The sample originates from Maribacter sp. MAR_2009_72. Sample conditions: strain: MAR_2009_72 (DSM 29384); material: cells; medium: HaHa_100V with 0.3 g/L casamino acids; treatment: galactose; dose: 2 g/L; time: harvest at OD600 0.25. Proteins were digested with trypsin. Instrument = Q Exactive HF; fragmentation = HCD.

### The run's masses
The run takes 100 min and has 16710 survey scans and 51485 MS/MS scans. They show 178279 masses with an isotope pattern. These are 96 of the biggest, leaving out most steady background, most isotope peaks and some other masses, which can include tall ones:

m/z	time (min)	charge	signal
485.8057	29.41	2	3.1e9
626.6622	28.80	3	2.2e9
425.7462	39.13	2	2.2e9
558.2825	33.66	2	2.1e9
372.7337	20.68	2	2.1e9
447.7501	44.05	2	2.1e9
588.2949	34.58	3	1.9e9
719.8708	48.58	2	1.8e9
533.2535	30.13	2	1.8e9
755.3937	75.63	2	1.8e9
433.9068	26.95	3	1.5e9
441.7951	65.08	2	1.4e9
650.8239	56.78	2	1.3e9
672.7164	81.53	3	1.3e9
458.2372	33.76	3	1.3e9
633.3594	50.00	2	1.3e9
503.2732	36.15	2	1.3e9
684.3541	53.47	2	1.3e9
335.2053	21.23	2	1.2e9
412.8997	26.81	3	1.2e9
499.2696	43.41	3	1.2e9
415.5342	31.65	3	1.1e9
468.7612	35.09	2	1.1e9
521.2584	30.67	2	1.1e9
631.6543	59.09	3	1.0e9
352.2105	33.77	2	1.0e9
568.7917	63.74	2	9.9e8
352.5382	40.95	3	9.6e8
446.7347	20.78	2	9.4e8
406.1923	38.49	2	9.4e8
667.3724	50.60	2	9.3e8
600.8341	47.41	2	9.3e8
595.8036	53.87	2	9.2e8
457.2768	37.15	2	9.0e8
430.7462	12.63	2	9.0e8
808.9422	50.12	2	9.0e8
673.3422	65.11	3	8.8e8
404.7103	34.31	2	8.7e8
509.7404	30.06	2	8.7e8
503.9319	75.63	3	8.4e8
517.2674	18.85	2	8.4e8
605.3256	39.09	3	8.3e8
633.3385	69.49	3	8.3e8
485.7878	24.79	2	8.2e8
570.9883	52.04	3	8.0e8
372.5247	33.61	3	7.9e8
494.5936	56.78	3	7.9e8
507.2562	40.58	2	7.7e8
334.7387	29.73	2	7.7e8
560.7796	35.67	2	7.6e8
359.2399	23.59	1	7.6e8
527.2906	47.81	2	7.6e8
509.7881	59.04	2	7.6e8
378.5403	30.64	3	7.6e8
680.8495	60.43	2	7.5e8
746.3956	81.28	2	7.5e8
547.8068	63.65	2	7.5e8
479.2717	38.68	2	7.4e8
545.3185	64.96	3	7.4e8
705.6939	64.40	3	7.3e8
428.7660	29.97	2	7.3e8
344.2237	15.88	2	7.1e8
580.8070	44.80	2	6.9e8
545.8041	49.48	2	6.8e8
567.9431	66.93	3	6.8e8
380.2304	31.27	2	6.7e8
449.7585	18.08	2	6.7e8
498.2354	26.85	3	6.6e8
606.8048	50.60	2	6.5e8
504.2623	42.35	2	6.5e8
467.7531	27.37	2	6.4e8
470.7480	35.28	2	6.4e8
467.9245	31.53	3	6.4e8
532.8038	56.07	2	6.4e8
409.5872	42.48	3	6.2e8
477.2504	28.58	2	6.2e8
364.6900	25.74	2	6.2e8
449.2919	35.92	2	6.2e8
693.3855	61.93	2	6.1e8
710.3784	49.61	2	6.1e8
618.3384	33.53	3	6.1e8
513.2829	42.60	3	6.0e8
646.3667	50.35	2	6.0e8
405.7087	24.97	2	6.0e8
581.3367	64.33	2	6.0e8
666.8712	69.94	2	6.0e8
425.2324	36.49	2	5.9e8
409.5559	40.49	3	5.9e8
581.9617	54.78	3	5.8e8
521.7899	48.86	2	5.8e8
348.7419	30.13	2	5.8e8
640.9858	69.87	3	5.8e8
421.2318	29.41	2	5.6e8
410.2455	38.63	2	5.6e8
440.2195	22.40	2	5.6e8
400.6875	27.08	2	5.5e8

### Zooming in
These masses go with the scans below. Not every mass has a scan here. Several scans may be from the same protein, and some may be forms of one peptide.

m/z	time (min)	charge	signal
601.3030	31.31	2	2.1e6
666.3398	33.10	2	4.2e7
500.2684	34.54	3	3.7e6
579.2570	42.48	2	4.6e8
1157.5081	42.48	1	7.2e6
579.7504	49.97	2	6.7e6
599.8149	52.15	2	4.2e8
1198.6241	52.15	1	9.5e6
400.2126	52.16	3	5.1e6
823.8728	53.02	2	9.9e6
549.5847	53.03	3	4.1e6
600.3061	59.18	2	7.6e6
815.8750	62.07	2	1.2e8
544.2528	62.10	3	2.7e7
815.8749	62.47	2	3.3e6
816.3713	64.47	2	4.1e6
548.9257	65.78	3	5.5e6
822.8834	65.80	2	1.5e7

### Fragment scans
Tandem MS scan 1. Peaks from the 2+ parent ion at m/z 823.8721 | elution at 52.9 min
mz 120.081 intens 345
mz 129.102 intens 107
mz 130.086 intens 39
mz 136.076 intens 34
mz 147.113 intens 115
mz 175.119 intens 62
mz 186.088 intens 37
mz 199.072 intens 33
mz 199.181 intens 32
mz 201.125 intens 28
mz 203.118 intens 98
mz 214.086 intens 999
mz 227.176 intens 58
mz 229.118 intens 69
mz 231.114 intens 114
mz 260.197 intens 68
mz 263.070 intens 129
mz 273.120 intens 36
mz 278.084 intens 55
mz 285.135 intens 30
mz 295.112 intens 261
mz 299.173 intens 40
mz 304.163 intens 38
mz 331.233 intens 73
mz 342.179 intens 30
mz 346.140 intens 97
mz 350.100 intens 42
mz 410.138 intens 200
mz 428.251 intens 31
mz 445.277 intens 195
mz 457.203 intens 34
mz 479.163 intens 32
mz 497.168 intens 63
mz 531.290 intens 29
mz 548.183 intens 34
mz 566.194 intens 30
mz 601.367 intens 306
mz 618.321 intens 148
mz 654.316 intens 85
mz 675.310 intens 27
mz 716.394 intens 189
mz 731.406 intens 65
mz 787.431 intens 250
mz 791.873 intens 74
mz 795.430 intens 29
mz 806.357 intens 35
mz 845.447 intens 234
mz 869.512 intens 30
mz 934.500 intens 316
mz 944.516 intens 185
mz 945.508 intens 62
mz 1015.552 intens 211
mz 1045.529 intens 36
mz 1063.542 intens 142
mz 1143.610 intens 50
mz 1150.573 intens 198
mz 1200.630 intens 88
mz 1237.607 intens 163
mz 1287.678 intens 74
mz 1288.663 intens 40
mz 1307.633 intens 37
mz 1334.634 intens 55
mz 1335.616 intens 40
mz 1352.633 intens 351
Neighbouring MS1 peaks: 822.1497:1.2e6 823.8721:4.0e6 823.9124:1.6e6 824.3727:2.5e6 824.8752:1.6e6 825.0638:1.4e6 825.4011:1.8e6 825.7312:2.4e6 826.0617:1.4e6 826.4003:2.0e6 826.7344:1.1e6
Identified fragments: 147.11: y1 +K, 260.20: y2 +L, 331.23: y3 +A, 445.28: y4 +N, 601.37: y6 +GV, 716.39: y7 +D, 787.43: y8 +A, 934.50: y9 +F, 1063.54: y10 +E, 1150.57: y11 +S, 1237.61: y12 +S, 1352.63: y13 +D, 295.11: b2 +FM(ox), 410.14: b3 +D, 497.17: b4 +S, 129.10: y1-H2O, 130.09: y1-NH3, 428.25: y4-NH3, 1045.53: y10-H2O, 1334.63: y13-H2O, 1335.62: y13-NH3, 231.11: b2-CH4SO, 346.14: b3-CH4SO, 479.16: b4-H2O, 566.19: b5-H2O, 791.87: precursor-CH4SO 2+, 186.09: internal-NA, 263.07: internal-M(ox)D, 299.17: internal-NAL, 342.18: internal-GVNA, 350.10: internal-M(ox)DS, 120.08: immonium F
Top candidate: FM(ox)DSSEFADGVNALK - secure
Source protein: Ketol-acid reductoisomerase (NADP(+)) (ilvC, A0A1H4R2J9, Maribacter dokdonensis)

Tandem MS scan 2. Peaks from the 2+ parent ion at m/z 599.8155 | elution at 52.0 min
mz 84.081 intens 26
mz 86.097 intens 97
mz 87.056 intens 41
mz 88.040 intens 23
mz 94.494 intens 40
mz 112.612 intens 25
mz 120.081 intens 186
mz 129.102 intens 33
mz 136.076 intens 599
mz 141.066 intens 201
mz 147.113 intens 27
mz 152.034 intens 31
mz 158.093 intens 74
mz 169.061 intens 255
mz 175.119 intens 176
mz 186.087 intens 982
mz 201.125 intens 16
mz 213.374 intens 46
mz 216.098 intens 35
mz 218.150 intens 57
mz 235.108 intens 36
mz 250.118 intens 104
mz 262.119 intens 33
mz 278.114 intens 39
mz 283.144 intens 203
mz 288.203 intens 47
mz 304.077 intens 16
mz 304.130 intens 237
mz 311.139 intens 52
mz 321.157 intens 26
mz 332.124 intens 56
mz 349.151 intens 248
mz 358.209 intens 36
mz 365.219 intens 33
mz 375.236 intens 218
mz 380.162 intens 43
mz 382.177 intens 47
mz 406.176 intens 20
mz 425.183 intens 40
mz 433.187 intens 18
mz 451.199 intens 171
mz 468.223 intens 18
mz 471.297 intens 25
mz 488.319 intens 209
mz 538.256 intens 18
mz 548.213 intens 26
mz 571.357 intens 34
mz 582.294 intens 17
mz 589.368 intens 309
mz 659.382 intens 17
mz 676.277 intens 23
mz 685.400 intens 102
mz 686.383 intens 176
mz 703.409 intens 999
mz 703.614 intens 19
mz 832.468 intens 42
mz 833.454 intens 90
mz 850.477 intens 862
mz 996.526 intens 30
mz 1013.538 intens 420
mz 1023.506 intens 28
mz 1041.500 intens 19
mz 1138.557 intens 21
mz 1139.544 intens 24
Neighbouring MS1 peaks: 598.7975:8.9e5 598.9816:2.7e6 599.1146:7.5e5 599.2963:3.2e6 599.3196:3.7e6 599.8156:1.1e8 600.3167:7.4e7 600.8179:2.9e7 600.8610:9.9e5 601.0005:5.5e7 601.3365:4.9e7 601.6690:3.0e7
Identified fragments: 175.12: y1 +R, 288.20: y2 +L, 375.24: y3 +S, 488.32: y4 +L, 589.37: y5 +T, 703.41: y6 +N, 850.48: y7 +F, 1013.54: y8 +Y, 186.09: b2 +AN, 349.15: b3 +Y, 358.21: y3-NH3, 471.30: y4-NH3, 571.36: y5-H2O, 685.40: y6-H2O, 686.38: y6-NH3, 832.47: y7-H2O, 833.45: y7-NH3, 169.06: b2-NH3, 332.12: b3-NH3, 158.09: a2, 321.16: a3, 201.13: internal-LS, 216.10: internal-NT, 250.12: internal-NY-CO, 262.12: internal-FN, 278.11: internal-NY, 283.14: internal-YF-CO, 311.14: internal-YF, 425.18: internal-NYF, 86.10: immonium L/I, 87.06: immonium N, 120.08: immonium F, 136.08: immonium Y
Top candidate: ANYFNTLSLR - secure
Source protein: Ketol-acid reductoisomerase (NADP(+)) (ilvC, A0A1H4R2J9, Maribacter dokdonensis)

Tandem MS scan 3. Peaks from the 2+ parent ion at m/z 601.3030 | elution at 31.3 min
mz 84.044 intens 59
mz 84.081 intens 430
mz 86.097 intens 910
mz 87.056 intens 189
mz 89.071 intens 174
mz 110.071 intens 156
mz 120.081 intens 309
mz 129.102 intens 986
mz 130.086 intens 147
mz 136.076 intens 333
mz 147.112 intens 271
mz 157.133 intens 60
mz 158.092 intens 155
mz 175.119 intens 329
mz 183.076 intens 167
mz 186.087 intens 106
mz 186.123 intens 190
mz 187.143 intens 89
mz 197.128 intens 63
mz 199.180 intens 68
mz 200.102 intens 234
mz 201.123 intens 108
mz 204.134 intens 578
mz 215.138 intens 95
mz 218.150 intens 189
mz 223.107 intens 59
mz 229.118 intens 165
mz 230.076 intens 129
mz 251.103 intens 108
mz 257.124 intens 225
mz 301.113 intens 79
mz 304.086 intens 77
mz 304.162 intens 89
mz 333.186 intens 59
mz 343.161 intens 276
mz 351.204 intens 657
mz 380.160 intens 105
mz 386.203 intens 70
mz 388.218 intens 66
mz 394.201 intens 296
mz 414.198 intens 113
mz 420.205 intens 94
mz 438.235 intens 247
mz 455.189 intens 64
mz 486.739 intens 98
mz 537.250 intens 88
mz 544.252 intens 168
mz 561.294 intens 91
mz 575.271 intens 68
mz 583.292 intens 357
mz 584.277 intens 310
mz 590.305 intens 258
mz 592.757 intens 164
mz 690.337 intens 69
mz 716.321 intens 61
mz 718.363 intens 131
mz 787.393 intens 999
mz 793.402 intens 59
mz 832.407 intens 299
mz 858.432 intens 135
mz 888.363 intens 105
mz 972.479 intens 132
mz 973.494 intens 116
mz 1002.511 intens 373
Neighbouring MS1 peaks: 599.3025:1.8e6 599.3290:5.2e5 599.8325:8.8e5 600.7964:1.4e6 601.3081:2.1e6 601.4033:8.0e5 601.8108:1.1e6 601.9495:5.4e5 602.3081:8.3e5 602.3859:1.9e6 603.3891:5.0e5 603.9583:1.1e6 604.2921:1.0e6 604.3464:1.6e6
Identified fragments: 175.12: y1 +R, 420.21: y3 +NM, 590.31: y5 +GL, 718.36: y6 +Q, 832.41: y7 +N, 1002.51: y9 +GL, 200.10: b2 +AQ, 257.12: b3 +G, 158.09: y1-NH3, 183.08: b2-NH3, 84.04: immonium Q-NH3, 86.10: immonium L/I, 87.06: immonium N
Top candidate: AQGLNQGLNMR - probable
Source protein: Ketol-acid reductoisomerase (NADP(+)) (ilvC, A0A1H4R2J9, Maribacter dokdonensis)

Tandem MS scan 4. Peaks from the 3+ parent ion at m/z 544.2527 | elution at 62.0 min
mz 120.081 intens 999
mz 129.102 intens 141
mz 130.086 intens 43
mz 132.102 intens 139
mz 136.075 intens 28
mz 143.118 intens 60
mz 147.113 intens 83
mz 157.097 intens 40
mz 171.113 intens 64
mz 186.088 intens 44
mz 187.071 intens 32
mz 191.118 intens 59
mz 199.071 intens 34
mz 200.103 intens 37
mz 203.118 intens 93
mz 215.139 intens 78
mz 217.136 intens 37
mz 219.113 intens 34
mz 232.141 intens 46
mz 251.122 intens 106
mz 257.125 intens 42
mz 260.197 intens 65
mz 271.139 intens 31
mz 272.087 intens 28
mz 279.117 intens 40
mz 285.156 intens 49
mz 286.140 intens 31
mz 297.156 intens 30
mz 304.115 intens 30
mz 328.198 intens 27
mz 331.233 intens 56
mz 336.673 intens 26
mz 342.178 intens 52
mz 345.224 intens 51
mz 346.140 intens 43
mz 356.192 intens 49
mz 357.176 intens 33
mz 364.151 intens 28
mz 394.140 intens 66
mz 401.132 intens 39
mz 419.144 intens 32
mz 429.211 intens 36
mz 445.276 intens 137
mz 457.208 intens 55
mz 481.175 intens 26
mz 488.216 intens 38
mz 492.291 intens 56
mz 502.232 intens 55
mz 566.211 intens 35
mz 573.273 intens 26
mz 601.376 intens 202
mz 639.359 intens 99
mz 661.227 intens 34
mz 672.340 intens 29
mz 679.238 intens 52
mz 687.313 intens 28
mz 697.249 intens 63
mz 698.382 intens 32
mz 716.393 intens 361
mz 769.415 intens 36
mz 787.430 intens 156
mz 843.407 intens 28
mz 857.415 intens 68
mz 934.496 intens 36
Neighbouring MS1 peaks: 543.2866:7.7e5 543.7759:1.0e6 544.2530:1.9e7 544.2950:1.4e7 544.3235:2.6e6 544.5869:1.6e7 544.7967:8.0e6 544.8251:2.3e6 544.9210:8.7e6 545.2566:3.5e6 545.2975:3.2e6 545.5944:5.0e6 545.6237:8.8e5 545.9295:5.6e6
Against scan 1, this peptide measures about 15.99 Da lighter. Recurring here: scan 1's y1, y2, y3, y4, y7, y8 and y9. Moved by the same mass: scan 1's b2 to 279.12, b3 to 394.14, b4 to 481.18.
Identified fragments: 147.11: y1 +K, 260.20: y2 +L, 331.23: y3 +A, 445.28: y4 +N, 716.39: y7 +DGV, 787.43: y8 +A, 934.50: y9 +F, 279.12: b2 +FM, 394.14: b3 +D, 481.18: b4 +S, 697.25: b6 +SE, 129.10: y1-H2O, 130.09: y1-NH3, 698.38: y7-H2O, 769.42: y8-H2O, 679.24: b6-H2O, 251.12: a2, 157.10: internal-GV, 186.09: internal-NA, 187.07: internal-AD, 191.12: internal-FA-CO, 219.11: internal-FA, 271.14: internal-GVN, 285.16: internal-VNA, 304.12: internal-SSE, 342.18: internal-GVNA, 346.14: internal-SEF-H2O, 364.15: internal-SEF, 120.08: immonium F
Top candidate: FMDSSEFADGVNALK - secure
Source protein: Ketol-acid reductoisomerase (NADP(+)) (ilvC, A0A1H4R2J9, Maribacter dokdonensis)
Likely also present: VADAMLAQGVI (2+), giving 132.10: y1, 171.11: b2, 286.14: b3, 357.18: b4, 488.22: b5, 672.34: b7, 857.42: b9

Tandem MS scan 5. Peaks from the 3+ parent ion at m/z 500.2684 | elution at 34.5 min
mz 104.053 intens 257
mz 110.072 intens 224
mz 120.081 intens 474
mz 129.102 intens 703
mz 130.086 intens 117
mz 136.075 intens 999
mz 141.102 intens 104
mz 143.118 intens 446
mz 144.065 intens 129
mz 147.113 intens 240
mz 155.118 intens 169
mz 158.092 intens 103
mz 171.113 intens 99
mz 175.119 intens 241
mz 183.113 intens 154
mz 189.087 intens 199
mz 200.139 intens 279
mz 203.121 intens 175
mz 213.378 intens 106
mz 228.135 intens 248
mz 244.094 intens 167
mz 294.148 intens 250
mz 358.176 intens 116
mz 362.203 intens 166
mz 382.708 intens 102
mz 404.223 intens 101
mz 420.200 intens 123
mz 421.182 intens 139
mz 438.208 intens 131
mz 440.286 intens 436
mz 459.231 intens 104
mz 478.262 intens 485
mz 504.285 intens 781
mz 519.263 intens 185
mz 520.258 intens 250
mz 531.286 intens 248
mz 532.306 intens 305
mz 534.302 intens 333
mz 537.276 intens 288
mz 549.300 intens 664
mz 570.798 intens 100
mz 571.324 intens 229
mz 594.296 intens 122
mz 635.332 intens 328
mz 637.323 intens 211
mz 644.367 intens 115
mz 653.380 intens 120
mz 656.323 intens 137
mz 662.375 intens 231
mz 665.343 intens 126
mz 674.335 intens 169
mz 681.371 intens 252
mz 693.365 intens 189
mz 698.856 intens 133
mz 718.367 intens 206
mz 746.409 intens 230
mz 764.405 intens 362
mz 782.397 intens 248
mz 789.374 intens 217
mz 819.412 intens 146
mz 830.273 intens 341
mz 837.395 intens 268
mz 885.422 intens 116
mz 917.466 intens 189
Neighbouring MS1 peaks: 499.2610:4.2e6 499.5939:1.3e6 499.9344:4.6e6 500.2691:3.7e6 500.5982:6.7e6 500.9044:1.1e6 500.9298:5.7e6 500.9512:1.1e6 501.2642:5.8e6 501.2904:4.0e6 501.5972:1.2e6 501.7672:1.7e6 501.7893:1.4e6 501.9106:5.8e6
Identified fragments: 147.11: y1 +K, 294.15: y2 +M(ox), 504.29: y4 +PL, 635.33: y5 +M, 438.21: b4, 537.28: b5 +V, 693.37: b7 +VG, 764.41: b8 +A, 382.71: b8 2+, 129.10: y1-H2O, 130.09: y1-NH3, 440.29: y4-CH4SO, 571.32: y5-CH4SO, 420.20: b4-H2O, 421.18: b4-NH3, 519.26: b5-H2O, 520.26: b5-NH3, 228.14: internal-VGA, 104.05: immonium M, 110.07: immonium H
Top candidate: QHTAVVGAVMPLM(ox)K selected as M+1 - secure
Source protein: Ketol-acid reductoisomerase (NADP(+)) (ilvC, A0A1H4R2J9, Maribacter dokdonensis)

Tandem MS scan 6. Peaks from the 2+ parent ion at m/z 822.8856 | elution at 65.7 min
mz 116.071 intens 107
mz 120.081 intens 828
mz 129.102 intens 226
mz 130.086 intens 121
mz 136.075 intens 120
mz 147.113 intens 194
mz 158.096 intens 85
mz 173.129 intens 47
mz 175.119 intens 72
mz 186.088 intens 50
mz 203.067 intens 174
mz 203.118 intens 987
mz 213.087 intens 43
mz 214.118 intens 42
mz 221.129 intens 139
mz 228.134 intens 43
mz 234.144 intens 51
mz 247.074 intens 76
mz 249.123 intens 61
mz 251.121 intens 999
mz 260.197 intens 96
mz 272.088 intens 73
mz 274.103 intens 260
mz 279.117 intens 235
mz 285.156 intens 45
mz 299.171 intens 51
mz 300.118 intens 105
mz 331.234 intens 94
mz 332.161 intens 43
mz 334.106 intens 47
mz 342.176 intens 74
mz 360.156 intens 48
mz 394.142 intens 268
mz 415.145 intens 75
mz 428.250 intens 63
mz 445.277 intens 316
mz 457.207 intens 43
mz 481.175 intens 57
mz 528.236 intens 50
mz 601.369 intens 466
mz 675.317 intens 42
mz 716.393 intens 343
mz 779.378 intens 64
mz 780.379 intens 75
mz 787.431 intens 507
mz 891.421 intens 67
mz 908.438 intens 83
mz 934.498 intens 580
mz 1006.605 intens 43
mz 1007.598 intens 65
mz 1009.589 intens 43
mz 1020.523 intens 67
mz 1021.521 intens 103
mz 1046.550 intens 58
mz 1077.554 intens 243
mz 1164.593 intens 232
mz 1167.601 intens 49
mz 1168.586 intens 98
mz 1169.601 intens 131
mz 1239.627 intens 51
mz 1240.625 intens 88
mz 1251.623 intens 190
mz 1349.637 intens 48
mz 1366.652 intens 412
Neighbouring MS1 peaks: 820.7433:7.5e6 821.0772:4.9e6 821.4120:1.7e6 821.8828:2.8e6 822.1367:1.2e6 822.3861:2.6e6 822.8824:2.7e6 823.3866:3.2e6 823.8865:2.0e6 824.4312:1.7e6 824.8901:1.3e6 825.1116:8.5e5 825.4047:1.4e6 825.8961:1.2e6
Compared with scan 4, the neutral mass is about 14.02 Da heavier. Shared peaks include that scan's b4, y1, y2, y3, y4, y7, y8 and y9.
Identified fragments: 147.11: y1 +K, 260.20: y2 +L, 331.23: y3 +A, 445.28: y4 +N, 601.37: y6 +GV, 716.39: y7 +D, 787.43: y8 +A, 934.50: y9 +F, 1077.55: y10 +E(me), 1164.59: y11 +S, 1251.62: y12 +S, 1366.65: y13 +D, 279.12: b2 +FM, 394.14: b3 +D, 481.18: b4 +S, 129.10: y1-H2O, 130.09: y1-NH3, 428.25: y4-NH3, 675.32: y13-NH3 2+, 251.12: a2, 186.09: internal-NA, 203.07: internal-DS, 214.12: internal-VN, 247.07: internal-MD, 285.16: internal-VNA, 299.17: internal-NAL, 334.11: internal-MDS, 342.18: internal-GVNA, 120.08: immonium F
Top candidate: FMDSSE(me)FADGVNALK - probable
Source protein: Ketol-acid reductoisomerase (NADP(+)) (ilvC, A0A1H4R2J9, Maribacter dokdonensis)

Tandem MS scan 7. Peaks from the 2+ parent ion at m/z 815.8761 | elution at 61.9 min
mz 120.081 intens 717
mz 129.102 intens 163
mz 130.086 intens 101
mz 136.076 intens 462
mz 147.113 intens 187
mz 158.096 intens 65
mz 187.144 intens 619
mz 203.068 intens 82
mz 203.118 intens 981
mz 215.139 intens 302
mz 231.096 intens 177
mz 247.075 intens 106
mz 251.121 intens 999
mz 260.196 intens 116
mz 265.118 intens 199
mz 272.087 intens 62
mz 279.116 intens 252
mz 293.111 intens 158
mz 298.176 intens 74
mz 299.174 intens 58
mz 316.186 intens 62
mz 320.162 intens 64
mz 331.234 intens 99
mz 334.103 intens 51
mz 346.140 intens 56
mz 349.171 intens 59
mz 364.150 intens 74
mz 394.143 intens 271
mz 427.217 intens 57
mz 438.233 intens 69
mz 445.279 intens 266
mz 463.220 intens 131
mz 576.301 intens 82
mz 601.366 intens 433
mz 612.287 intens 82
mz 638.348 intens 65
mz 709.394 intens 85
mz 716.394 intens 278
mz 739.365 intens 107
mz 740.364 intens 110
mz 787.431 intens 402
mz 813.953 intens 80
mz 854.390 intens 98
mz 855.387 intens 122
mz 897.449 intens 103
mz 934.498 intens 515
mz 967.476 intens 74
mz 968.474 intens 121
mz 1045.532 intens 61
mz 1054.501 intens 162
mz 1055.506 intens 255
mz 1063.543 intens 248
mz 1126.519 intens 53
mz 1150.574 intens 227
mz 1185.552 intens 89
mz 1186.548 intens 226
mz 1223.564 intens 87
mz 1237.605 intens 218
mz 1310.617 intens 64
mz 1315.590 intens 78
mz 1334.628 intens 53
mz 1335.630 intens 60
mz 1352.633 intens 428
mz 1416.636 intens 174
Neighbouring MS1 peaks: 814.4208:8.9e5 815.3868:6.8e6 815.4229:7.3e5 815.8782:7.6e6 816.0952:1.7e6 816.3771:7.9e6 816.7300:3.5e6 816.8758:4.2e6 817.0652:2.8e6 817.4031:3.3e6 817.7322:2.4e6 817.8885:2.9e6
The same neutral mass as scan 4, at another charge and at about the same time. Recurring here: that scan's b3, y1, y2, y3, y4, y7, y8 and y9.
Identified fragments: 147.11: y1 +K, 260.20: y2 +L, 331.23: y3 +A, 445.28: y4 +N, 601.37: y6 +GV, 716.39: y7 +D, 787.43: y8 +A, 934.50: y9 +F, 1063.54: y10 +E, 1150.57: y11 +S, 1237.61: y12 +S, 1352.63: y13 +D, 279.12: b2 +FM, 394.14: b3 +D, 129.10: y1-H2O, 130.09: y1-NH3, 1045.53: y10-H2O, 1334.63: y13-H2O, 251.12: a2, 203.07: internal-DS, 247.08: internal-MD, 299.17: internal-NAL, 346.14: internal-SEF-H2O, 364.15: internal-SEF, 120.08: immonium F, 1335.63: y13-H2O iso1
Top candidate: FMDSSEFADGVNALK - secure
Source protein: Ketol-acid reductoisomerase (NADP(+)) (ilvC, A0A1H4R2J9, Maribacter dokdonensis)
Likely also present: TLTEMSLDYLNSDK (2+), giving 215.14: b2, 316.19: b3, 349.17: y3, 576.30: y5, 739.37: y6, 854.39: y7, 967.48: y8, 1054.50: y9, 1185.55: y10

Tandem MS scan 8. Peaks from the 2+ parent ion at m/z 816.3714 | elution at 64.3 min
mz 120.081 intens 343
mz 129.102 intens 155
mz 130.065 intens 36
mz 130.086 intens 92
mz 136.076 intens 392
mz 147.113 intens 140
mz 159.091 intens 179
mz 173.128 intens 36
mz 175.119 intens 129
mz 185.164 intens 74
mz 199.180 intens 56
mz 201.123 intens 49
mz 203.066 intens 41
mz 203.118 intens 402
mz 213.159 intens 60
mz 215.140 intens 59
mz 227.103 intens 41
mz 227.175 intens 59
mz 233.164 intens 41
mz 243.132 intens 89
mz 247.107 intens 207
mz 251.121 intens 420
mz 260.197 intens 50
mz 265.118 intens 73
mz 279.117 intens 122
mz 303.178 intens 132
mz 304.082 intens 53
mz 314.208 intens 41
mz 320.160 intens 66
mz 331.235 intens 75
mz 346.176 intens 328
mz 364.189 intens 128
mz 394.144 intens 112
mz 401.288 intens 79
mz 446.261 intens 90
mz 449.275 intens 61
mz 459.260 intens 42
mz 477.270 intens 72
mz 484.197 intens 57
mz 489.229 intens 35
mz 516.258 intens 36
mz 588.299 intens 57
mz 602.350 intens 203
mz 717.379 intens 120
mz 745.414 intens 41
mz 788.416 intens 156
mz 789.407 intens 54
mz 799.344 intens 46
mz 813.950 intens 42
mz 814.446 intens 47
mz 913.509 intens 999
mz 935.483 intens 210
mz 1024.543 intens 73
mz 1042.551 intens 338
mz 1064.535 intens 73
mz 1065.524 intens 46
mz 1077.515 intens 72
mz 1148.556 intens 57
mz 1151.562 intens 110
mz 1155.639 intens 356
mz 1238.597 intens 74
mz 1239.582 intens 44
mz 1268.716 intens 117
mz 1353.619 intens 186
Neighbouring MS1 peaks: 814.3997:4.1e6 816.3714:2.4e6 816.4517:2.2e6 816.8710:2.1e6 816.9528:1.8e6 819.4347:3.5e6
Against scan 7, the neutral mass is about 0.99 Da heavier. Recurring here: that scan's b2, b3, y1, y2 and y3. Moved by the same mass: scan 7's y4 to 446.26, y6 to 602.35, y7 to 717.38, y8 to 788.42, y9 to 935.48.
Identified fragments: 147.11: y1 +K, 260.20: y2 +L, 331.24: y3 +A, 446.26: y4 +N(deam), 602.35: y6 +GV, 717.38: y7 +D, 788.42: y8 +A, 935.48: y9 +F, 1064.54: y10 +E, 1151.56: y11 +S, 1238.60: y12 +S, 1353.62: y13 +D, 279.12: b2 +FM, 394.14: b3 +D, 129.10: y1-H2O, 130.09: y1-NH3, 314.21: y3-NH3, 251.12: a2, 120.08: immonium F
Top candidate: FMDSSEFADGVN(deam)ALK - secure
Source protein: Ketol-acid reductoisomerase (NADP(+)) (ilvC, A0A1H4R2J9, Maribacter dokdonensis)

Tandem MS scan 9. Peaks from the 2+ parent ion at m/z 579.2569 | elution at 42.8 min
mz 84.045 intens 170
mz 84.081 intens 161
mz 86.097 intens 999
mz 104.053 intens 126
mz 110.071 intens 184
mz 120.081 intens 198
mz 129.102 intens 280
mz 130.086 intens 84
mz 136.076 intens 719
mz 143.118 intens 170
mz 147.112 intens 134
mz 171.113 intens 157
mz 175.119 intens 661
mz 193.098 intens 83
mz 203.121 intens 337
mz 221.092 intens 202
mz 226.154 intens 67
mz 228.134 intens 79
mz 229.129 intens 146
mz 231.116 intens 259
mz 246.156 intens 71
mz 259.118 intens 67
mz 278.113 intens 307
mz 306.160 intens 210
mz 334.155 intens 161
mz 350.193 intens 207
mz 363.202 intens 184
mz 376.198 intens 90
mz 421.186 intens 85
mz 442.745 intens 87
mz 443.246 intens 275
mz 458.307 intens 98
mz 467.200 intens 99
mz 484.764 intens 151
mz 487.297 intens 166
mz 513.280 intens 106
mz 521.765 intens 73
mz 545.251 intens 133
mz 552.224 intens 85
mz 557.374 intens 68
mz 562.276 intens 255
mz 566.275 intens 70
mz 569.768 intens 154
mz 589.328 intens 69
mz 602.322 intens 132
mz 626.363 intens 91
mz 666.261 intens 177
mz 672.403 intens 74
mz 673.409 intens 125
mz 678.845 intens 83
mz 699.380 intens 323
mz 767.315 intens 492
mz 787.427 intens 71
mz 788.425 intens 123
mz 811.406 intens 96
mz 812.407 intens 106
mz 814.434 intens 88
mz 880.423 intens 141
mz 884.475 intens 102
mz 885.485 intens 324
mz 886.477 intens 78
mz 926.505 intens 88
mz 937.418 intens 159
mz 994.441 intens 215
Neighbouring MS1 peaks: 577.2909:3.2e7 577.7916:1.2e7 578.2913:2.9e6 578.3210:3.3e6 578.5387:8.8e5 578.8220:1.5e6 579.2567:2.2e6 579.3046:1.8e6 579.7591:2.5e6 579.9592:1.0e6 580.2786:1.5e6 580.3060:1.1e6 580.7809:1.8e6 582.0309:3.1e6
Identified fragments: 175.12: y1 +R, 421.19: y3 +MD, 552.22: y4 +M, 767.32: y6 +TN, 937.42: y8 +GI, 994.44: y9 +G, 221.09: b2 +YG, 278.11: b3 +G, 193.10: a2, 228.13: internal-GGI, 86.10: immonium L/I, 104.05: immonium M, 136.08: immonium Y
Top candidate: YGGITNMMDR - secure
Source protein: a variant or close relative of Ketol-acid reductoisomerase (NADP(+)) (ilvC, A0A1H4R2J9, Maribacter dokdonensis)
Likely also present: LGTPDDVAIVR (2+), giving 171.11: b2, 458.31: y4, 557.37: y5, 672.40: y6, 787.43: y7, 884.48: y8

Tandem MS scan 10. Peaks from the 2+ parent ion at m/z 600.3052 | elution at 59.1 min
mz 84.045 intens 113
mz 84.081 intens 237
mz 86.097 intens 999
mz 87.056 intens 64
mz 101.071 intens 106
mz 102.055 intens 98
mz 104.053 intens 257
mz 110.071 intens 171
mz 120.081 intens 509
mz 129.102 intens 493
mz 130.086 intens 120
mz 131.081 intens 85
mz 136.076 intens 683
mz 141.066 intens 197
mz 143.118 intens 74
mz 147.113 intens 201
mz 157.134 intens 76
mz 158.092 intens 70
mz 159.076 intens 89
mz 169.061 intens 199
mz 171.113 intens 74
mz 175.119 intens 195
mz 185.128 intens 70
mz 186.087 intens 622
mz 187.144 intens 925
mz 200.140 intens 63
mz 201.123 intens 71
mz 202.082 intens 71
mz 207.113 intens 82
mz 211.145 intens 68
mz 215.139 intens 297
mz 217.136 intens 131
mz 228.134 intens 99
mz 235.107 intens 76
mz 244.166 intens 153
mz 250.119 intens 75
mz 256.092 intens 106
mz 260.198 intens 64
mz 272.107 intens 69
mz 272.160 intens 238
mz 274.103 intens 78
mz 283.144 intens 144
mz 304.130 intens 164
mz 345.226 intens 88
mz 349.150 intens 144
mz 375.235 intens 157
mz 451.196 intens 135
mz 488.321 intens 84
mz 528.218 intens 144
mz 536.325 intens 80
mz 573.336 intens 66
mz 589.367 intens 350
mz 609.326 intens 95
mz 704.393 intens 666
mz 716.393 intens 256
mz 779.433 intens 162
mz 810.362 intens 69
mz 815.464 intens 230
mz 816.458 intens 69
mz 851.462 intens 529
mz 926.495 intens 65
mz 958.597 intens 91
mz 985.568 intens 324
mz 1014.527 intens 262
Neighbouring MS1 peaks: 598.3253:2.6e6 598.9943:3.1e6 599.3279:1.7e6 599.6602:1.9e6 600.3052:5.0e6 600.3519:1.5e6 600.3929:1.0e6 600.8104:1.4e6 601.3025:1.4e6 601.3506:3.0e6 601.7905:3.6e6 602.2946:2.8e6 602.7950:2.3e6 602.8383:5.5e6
Compared with scan 2, the neutral mass is about 0.98 Da heavier. Recurring here: scan 2's b2, b3, y1, y3, y4 and y5. Shifted by that mass: that scan's y6 to 704.39, y7 to 851.46, y8 to 1014.53.
Identified fragments: 175.12: y1 +R, 375.24: y3 +SL, 488.32: y4 +L, 589.37: y5 +T, 704.39: y6 +N(deam), 851.46: y7 +F, 1014.53: y8 +Y, 186.09: b2 +AN, 349.15: b3 +Y, 169.06: b2-NH3, 158.09: a2, 187.14: internal-TL-CO, 201.12: internal-LS, 215.14: internal-TL, 86.10: immonium L/I, 87.06: immonium N, 120.08: immonium F, 136.08: immonium Y
Top candidate: ANYFN(deam)TLSLR - secure
Source protein: Ketol-acid reductoisomerase (NADP(+)) (ilvC, A0A1H4R2J9, Maribacter dokdonensis)

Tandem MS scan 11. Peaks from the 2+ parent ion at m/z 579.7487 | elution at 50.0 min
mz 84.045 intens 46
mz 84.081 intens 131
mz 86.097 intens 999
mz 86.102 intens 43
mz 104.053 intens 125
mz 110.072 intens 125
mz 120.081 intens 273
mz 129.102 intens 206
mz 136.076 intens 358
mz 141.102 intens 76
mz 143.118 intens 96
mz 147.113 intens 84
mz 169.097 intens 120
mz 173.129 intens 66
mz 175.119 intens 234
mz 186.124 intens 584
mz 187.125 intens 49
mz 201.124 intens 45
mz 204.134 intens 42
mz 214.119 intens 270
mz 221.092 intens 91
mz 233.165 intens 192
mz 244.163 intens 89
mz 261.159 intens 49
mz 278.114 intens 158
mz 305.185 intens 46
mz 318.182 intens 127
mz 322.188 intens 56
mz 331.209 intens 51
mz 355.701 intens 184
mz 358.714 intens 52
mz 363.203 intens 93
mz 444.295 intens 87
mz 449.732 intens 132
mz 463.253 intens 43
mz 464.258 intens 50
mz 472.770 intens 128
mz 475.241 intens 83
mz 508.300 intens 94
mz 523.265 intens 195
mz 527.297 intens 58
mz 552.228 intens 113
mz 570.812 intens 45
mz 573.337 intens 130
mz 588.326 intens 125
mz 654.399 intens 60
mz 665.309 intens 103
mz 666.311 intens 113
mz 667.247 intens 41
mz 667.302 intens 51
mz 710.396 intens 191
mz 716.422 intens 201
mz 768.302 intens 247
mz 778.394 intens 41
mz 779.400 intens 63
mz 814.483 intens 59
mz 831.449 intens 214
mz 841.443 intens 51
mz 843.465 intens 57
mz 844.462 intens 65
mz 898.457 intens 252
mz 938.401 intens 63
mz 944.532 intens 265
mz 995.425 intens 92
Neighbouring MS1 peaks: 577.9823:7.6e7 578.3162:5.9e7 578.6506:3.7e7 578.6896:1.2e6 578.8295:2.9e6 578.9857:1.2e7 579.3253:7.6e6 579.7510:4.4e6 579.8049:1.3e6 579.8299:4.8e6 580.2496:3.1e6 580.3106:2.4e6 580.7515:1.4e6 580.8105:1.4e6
Compared with scan 9, this peptide measures about 0.98 Da heavier. The peaks in common include that scan's b2, b3, y1 and y4. Shifted by that mass: that scan's y6 to 768.30, y8 to 938.40, y9 to 995.43.
Identified fragments: 175.12: y1 +R, 552.23: y4 +MMD, 768.30: y6 +TN(deam), 938.40: y8 +GI, 995.43: y9 +G, 221.09: b2 +YG, 278.11: b3 +G, 86.10: immonium L/I, 104.05: immonium M, 136.08: immonium Y
Top candidate: YGGITN(deam)MMDR - probable
Source protein: a variant or close relative of Ketol-acid reductoisomerase (NADP(+)) (ilvC, A0A1H4R2J9, Maribacter dokdonensis)

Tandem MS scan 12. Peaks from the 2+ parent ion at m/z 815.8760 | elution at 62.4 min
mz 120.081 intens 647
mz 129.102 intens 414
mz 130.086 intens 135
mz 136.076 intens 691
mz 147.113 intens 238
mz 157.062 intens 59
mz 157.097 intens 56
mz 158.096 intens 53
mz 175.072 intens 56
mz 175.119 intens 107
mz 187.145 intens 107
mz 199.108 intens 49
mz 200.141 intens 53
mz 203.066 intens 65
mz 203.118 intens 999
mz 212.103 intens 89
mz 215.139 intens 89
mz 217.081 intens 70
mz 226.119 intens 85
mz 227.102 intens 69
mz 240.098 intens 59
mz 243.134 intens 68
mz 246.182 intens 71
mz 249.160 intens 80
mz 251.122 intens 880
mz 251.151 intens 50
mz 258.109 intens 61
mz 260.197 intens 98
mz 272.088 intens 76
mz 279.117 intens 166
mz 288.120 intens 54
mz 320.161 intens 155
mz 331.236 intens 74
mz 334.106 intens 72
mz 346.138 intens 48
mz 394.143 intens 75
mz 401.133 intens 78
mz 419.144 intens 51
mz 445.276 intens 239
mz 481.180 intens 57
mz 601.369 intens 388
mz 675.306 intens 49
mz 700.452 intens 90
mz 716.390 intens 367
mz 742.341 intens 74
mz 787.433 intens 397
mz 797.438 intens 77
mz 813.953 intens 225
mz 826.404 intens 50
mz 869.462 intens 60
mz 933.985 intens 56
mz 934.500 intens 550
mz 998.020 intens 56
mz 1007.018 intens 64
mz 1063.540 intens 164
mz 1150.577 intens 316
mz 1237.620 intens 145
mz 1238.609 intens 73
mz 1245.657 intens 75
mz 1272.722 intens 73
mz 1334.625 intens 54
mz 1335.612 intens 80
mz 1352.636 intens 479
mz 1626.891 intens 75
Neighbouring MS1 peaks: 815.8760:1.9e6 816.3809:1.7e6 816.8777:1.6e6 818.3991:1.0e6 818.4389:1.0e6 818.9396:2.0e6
Same precursor as scan 7. Shared peaks include that scan's y6, y7, y8, y9, y10, y11, y12 and y13.
Identified fragments: 147.11: y1 +K, 260.20: y2 +L, 331.24: y3 +A, 445.28: y4 +N, 601.37: y6 +GV, 716.39: y7 +D, 787.43: y8 +A, 934.50: y9 +F, 1063.54: y10 +E, 1150.58: y11 +S, 1237.62: y12 +S, 1352.64: y13 +D, 742.34: y14 2+ +M, 279.12: b2 +FM, 394.14: b3 +D, 481.18: b4 +S, 129.10: y1-H2O, 130.09: y1-NH3, 1334.63: y13-H2O, 1335.61: y13-NH3, 251.12: a2, 157.06: internal-SS-H2O, 157.10: internal-GV, 175.07: internal-SS, 203.07: internal-DS, 217.08: internal-SE, 334.11: internal-MDS, 419.14: internal-DSSE, 120.08: immonium F
Top candidate: FMDSSEFADGVNALK - secure
Source protein: Ketol-acid reductoisomerase (NADP(+)) (ilvC, A0A1H4R2J9, Maribacter dokdonensis)

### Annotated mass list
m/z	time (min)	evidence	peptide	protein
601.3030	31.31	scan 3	AQGLNQGLNMR	ilvC
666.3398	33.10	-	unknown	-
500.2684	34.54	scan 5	QHTAVVGAVMPLM(ox)K selected as M+1	ilvC
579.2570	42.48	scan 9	YGGITNMMDR	a variant or close relative of ilvC
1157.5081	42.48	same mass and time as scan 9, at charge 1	YGGITNMMDR	a variant or close relative of ilvC
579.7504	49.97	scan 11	YGGITN(deam)MMDR	a variant or close relative of ilvC
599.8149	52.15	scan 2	ANYFNTLSLR	ilvC
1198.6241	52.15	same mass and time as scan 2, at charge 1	ANYFNTLSLR	ilvC
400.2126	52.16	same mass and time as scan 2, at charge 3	ANYFNTLSLR	ilvC
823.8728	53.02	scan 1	FM(ox)DSSEFADGVNALK	ilvC
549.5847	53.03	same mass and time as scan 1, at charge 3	FM(ox)DSSEFADGVNALK	ilvC
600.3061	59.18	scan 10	ANYFN(deam)TLSLR	ilvC
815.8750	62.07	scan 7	FMDSSEFADGVNALK	ilvC
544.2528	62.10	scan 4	FMDSSEFADGVNALK	ilvC
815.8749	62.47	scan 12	FMDSSEFADGVNALK	ilvC
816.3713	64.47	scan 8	FMDSSEFADGVN(deam)ALK	ilvC
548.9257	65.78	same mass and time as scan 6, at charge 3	FMDSSE(me)FADGVNALK	ilvC
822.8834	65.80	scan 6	FMDSSE(me)FADGVNALK	ilvC

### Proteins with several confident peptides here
- Scans 1, 2, 3, 4, 5, 6, 7, 8, 9, 10, 11 and 12: 5 peptides of Ketol-acid reductoisomerase (NADP(+)) (ilvC, A0A1H4R2J9, Maribacter dokdonensis) or of its close relatives.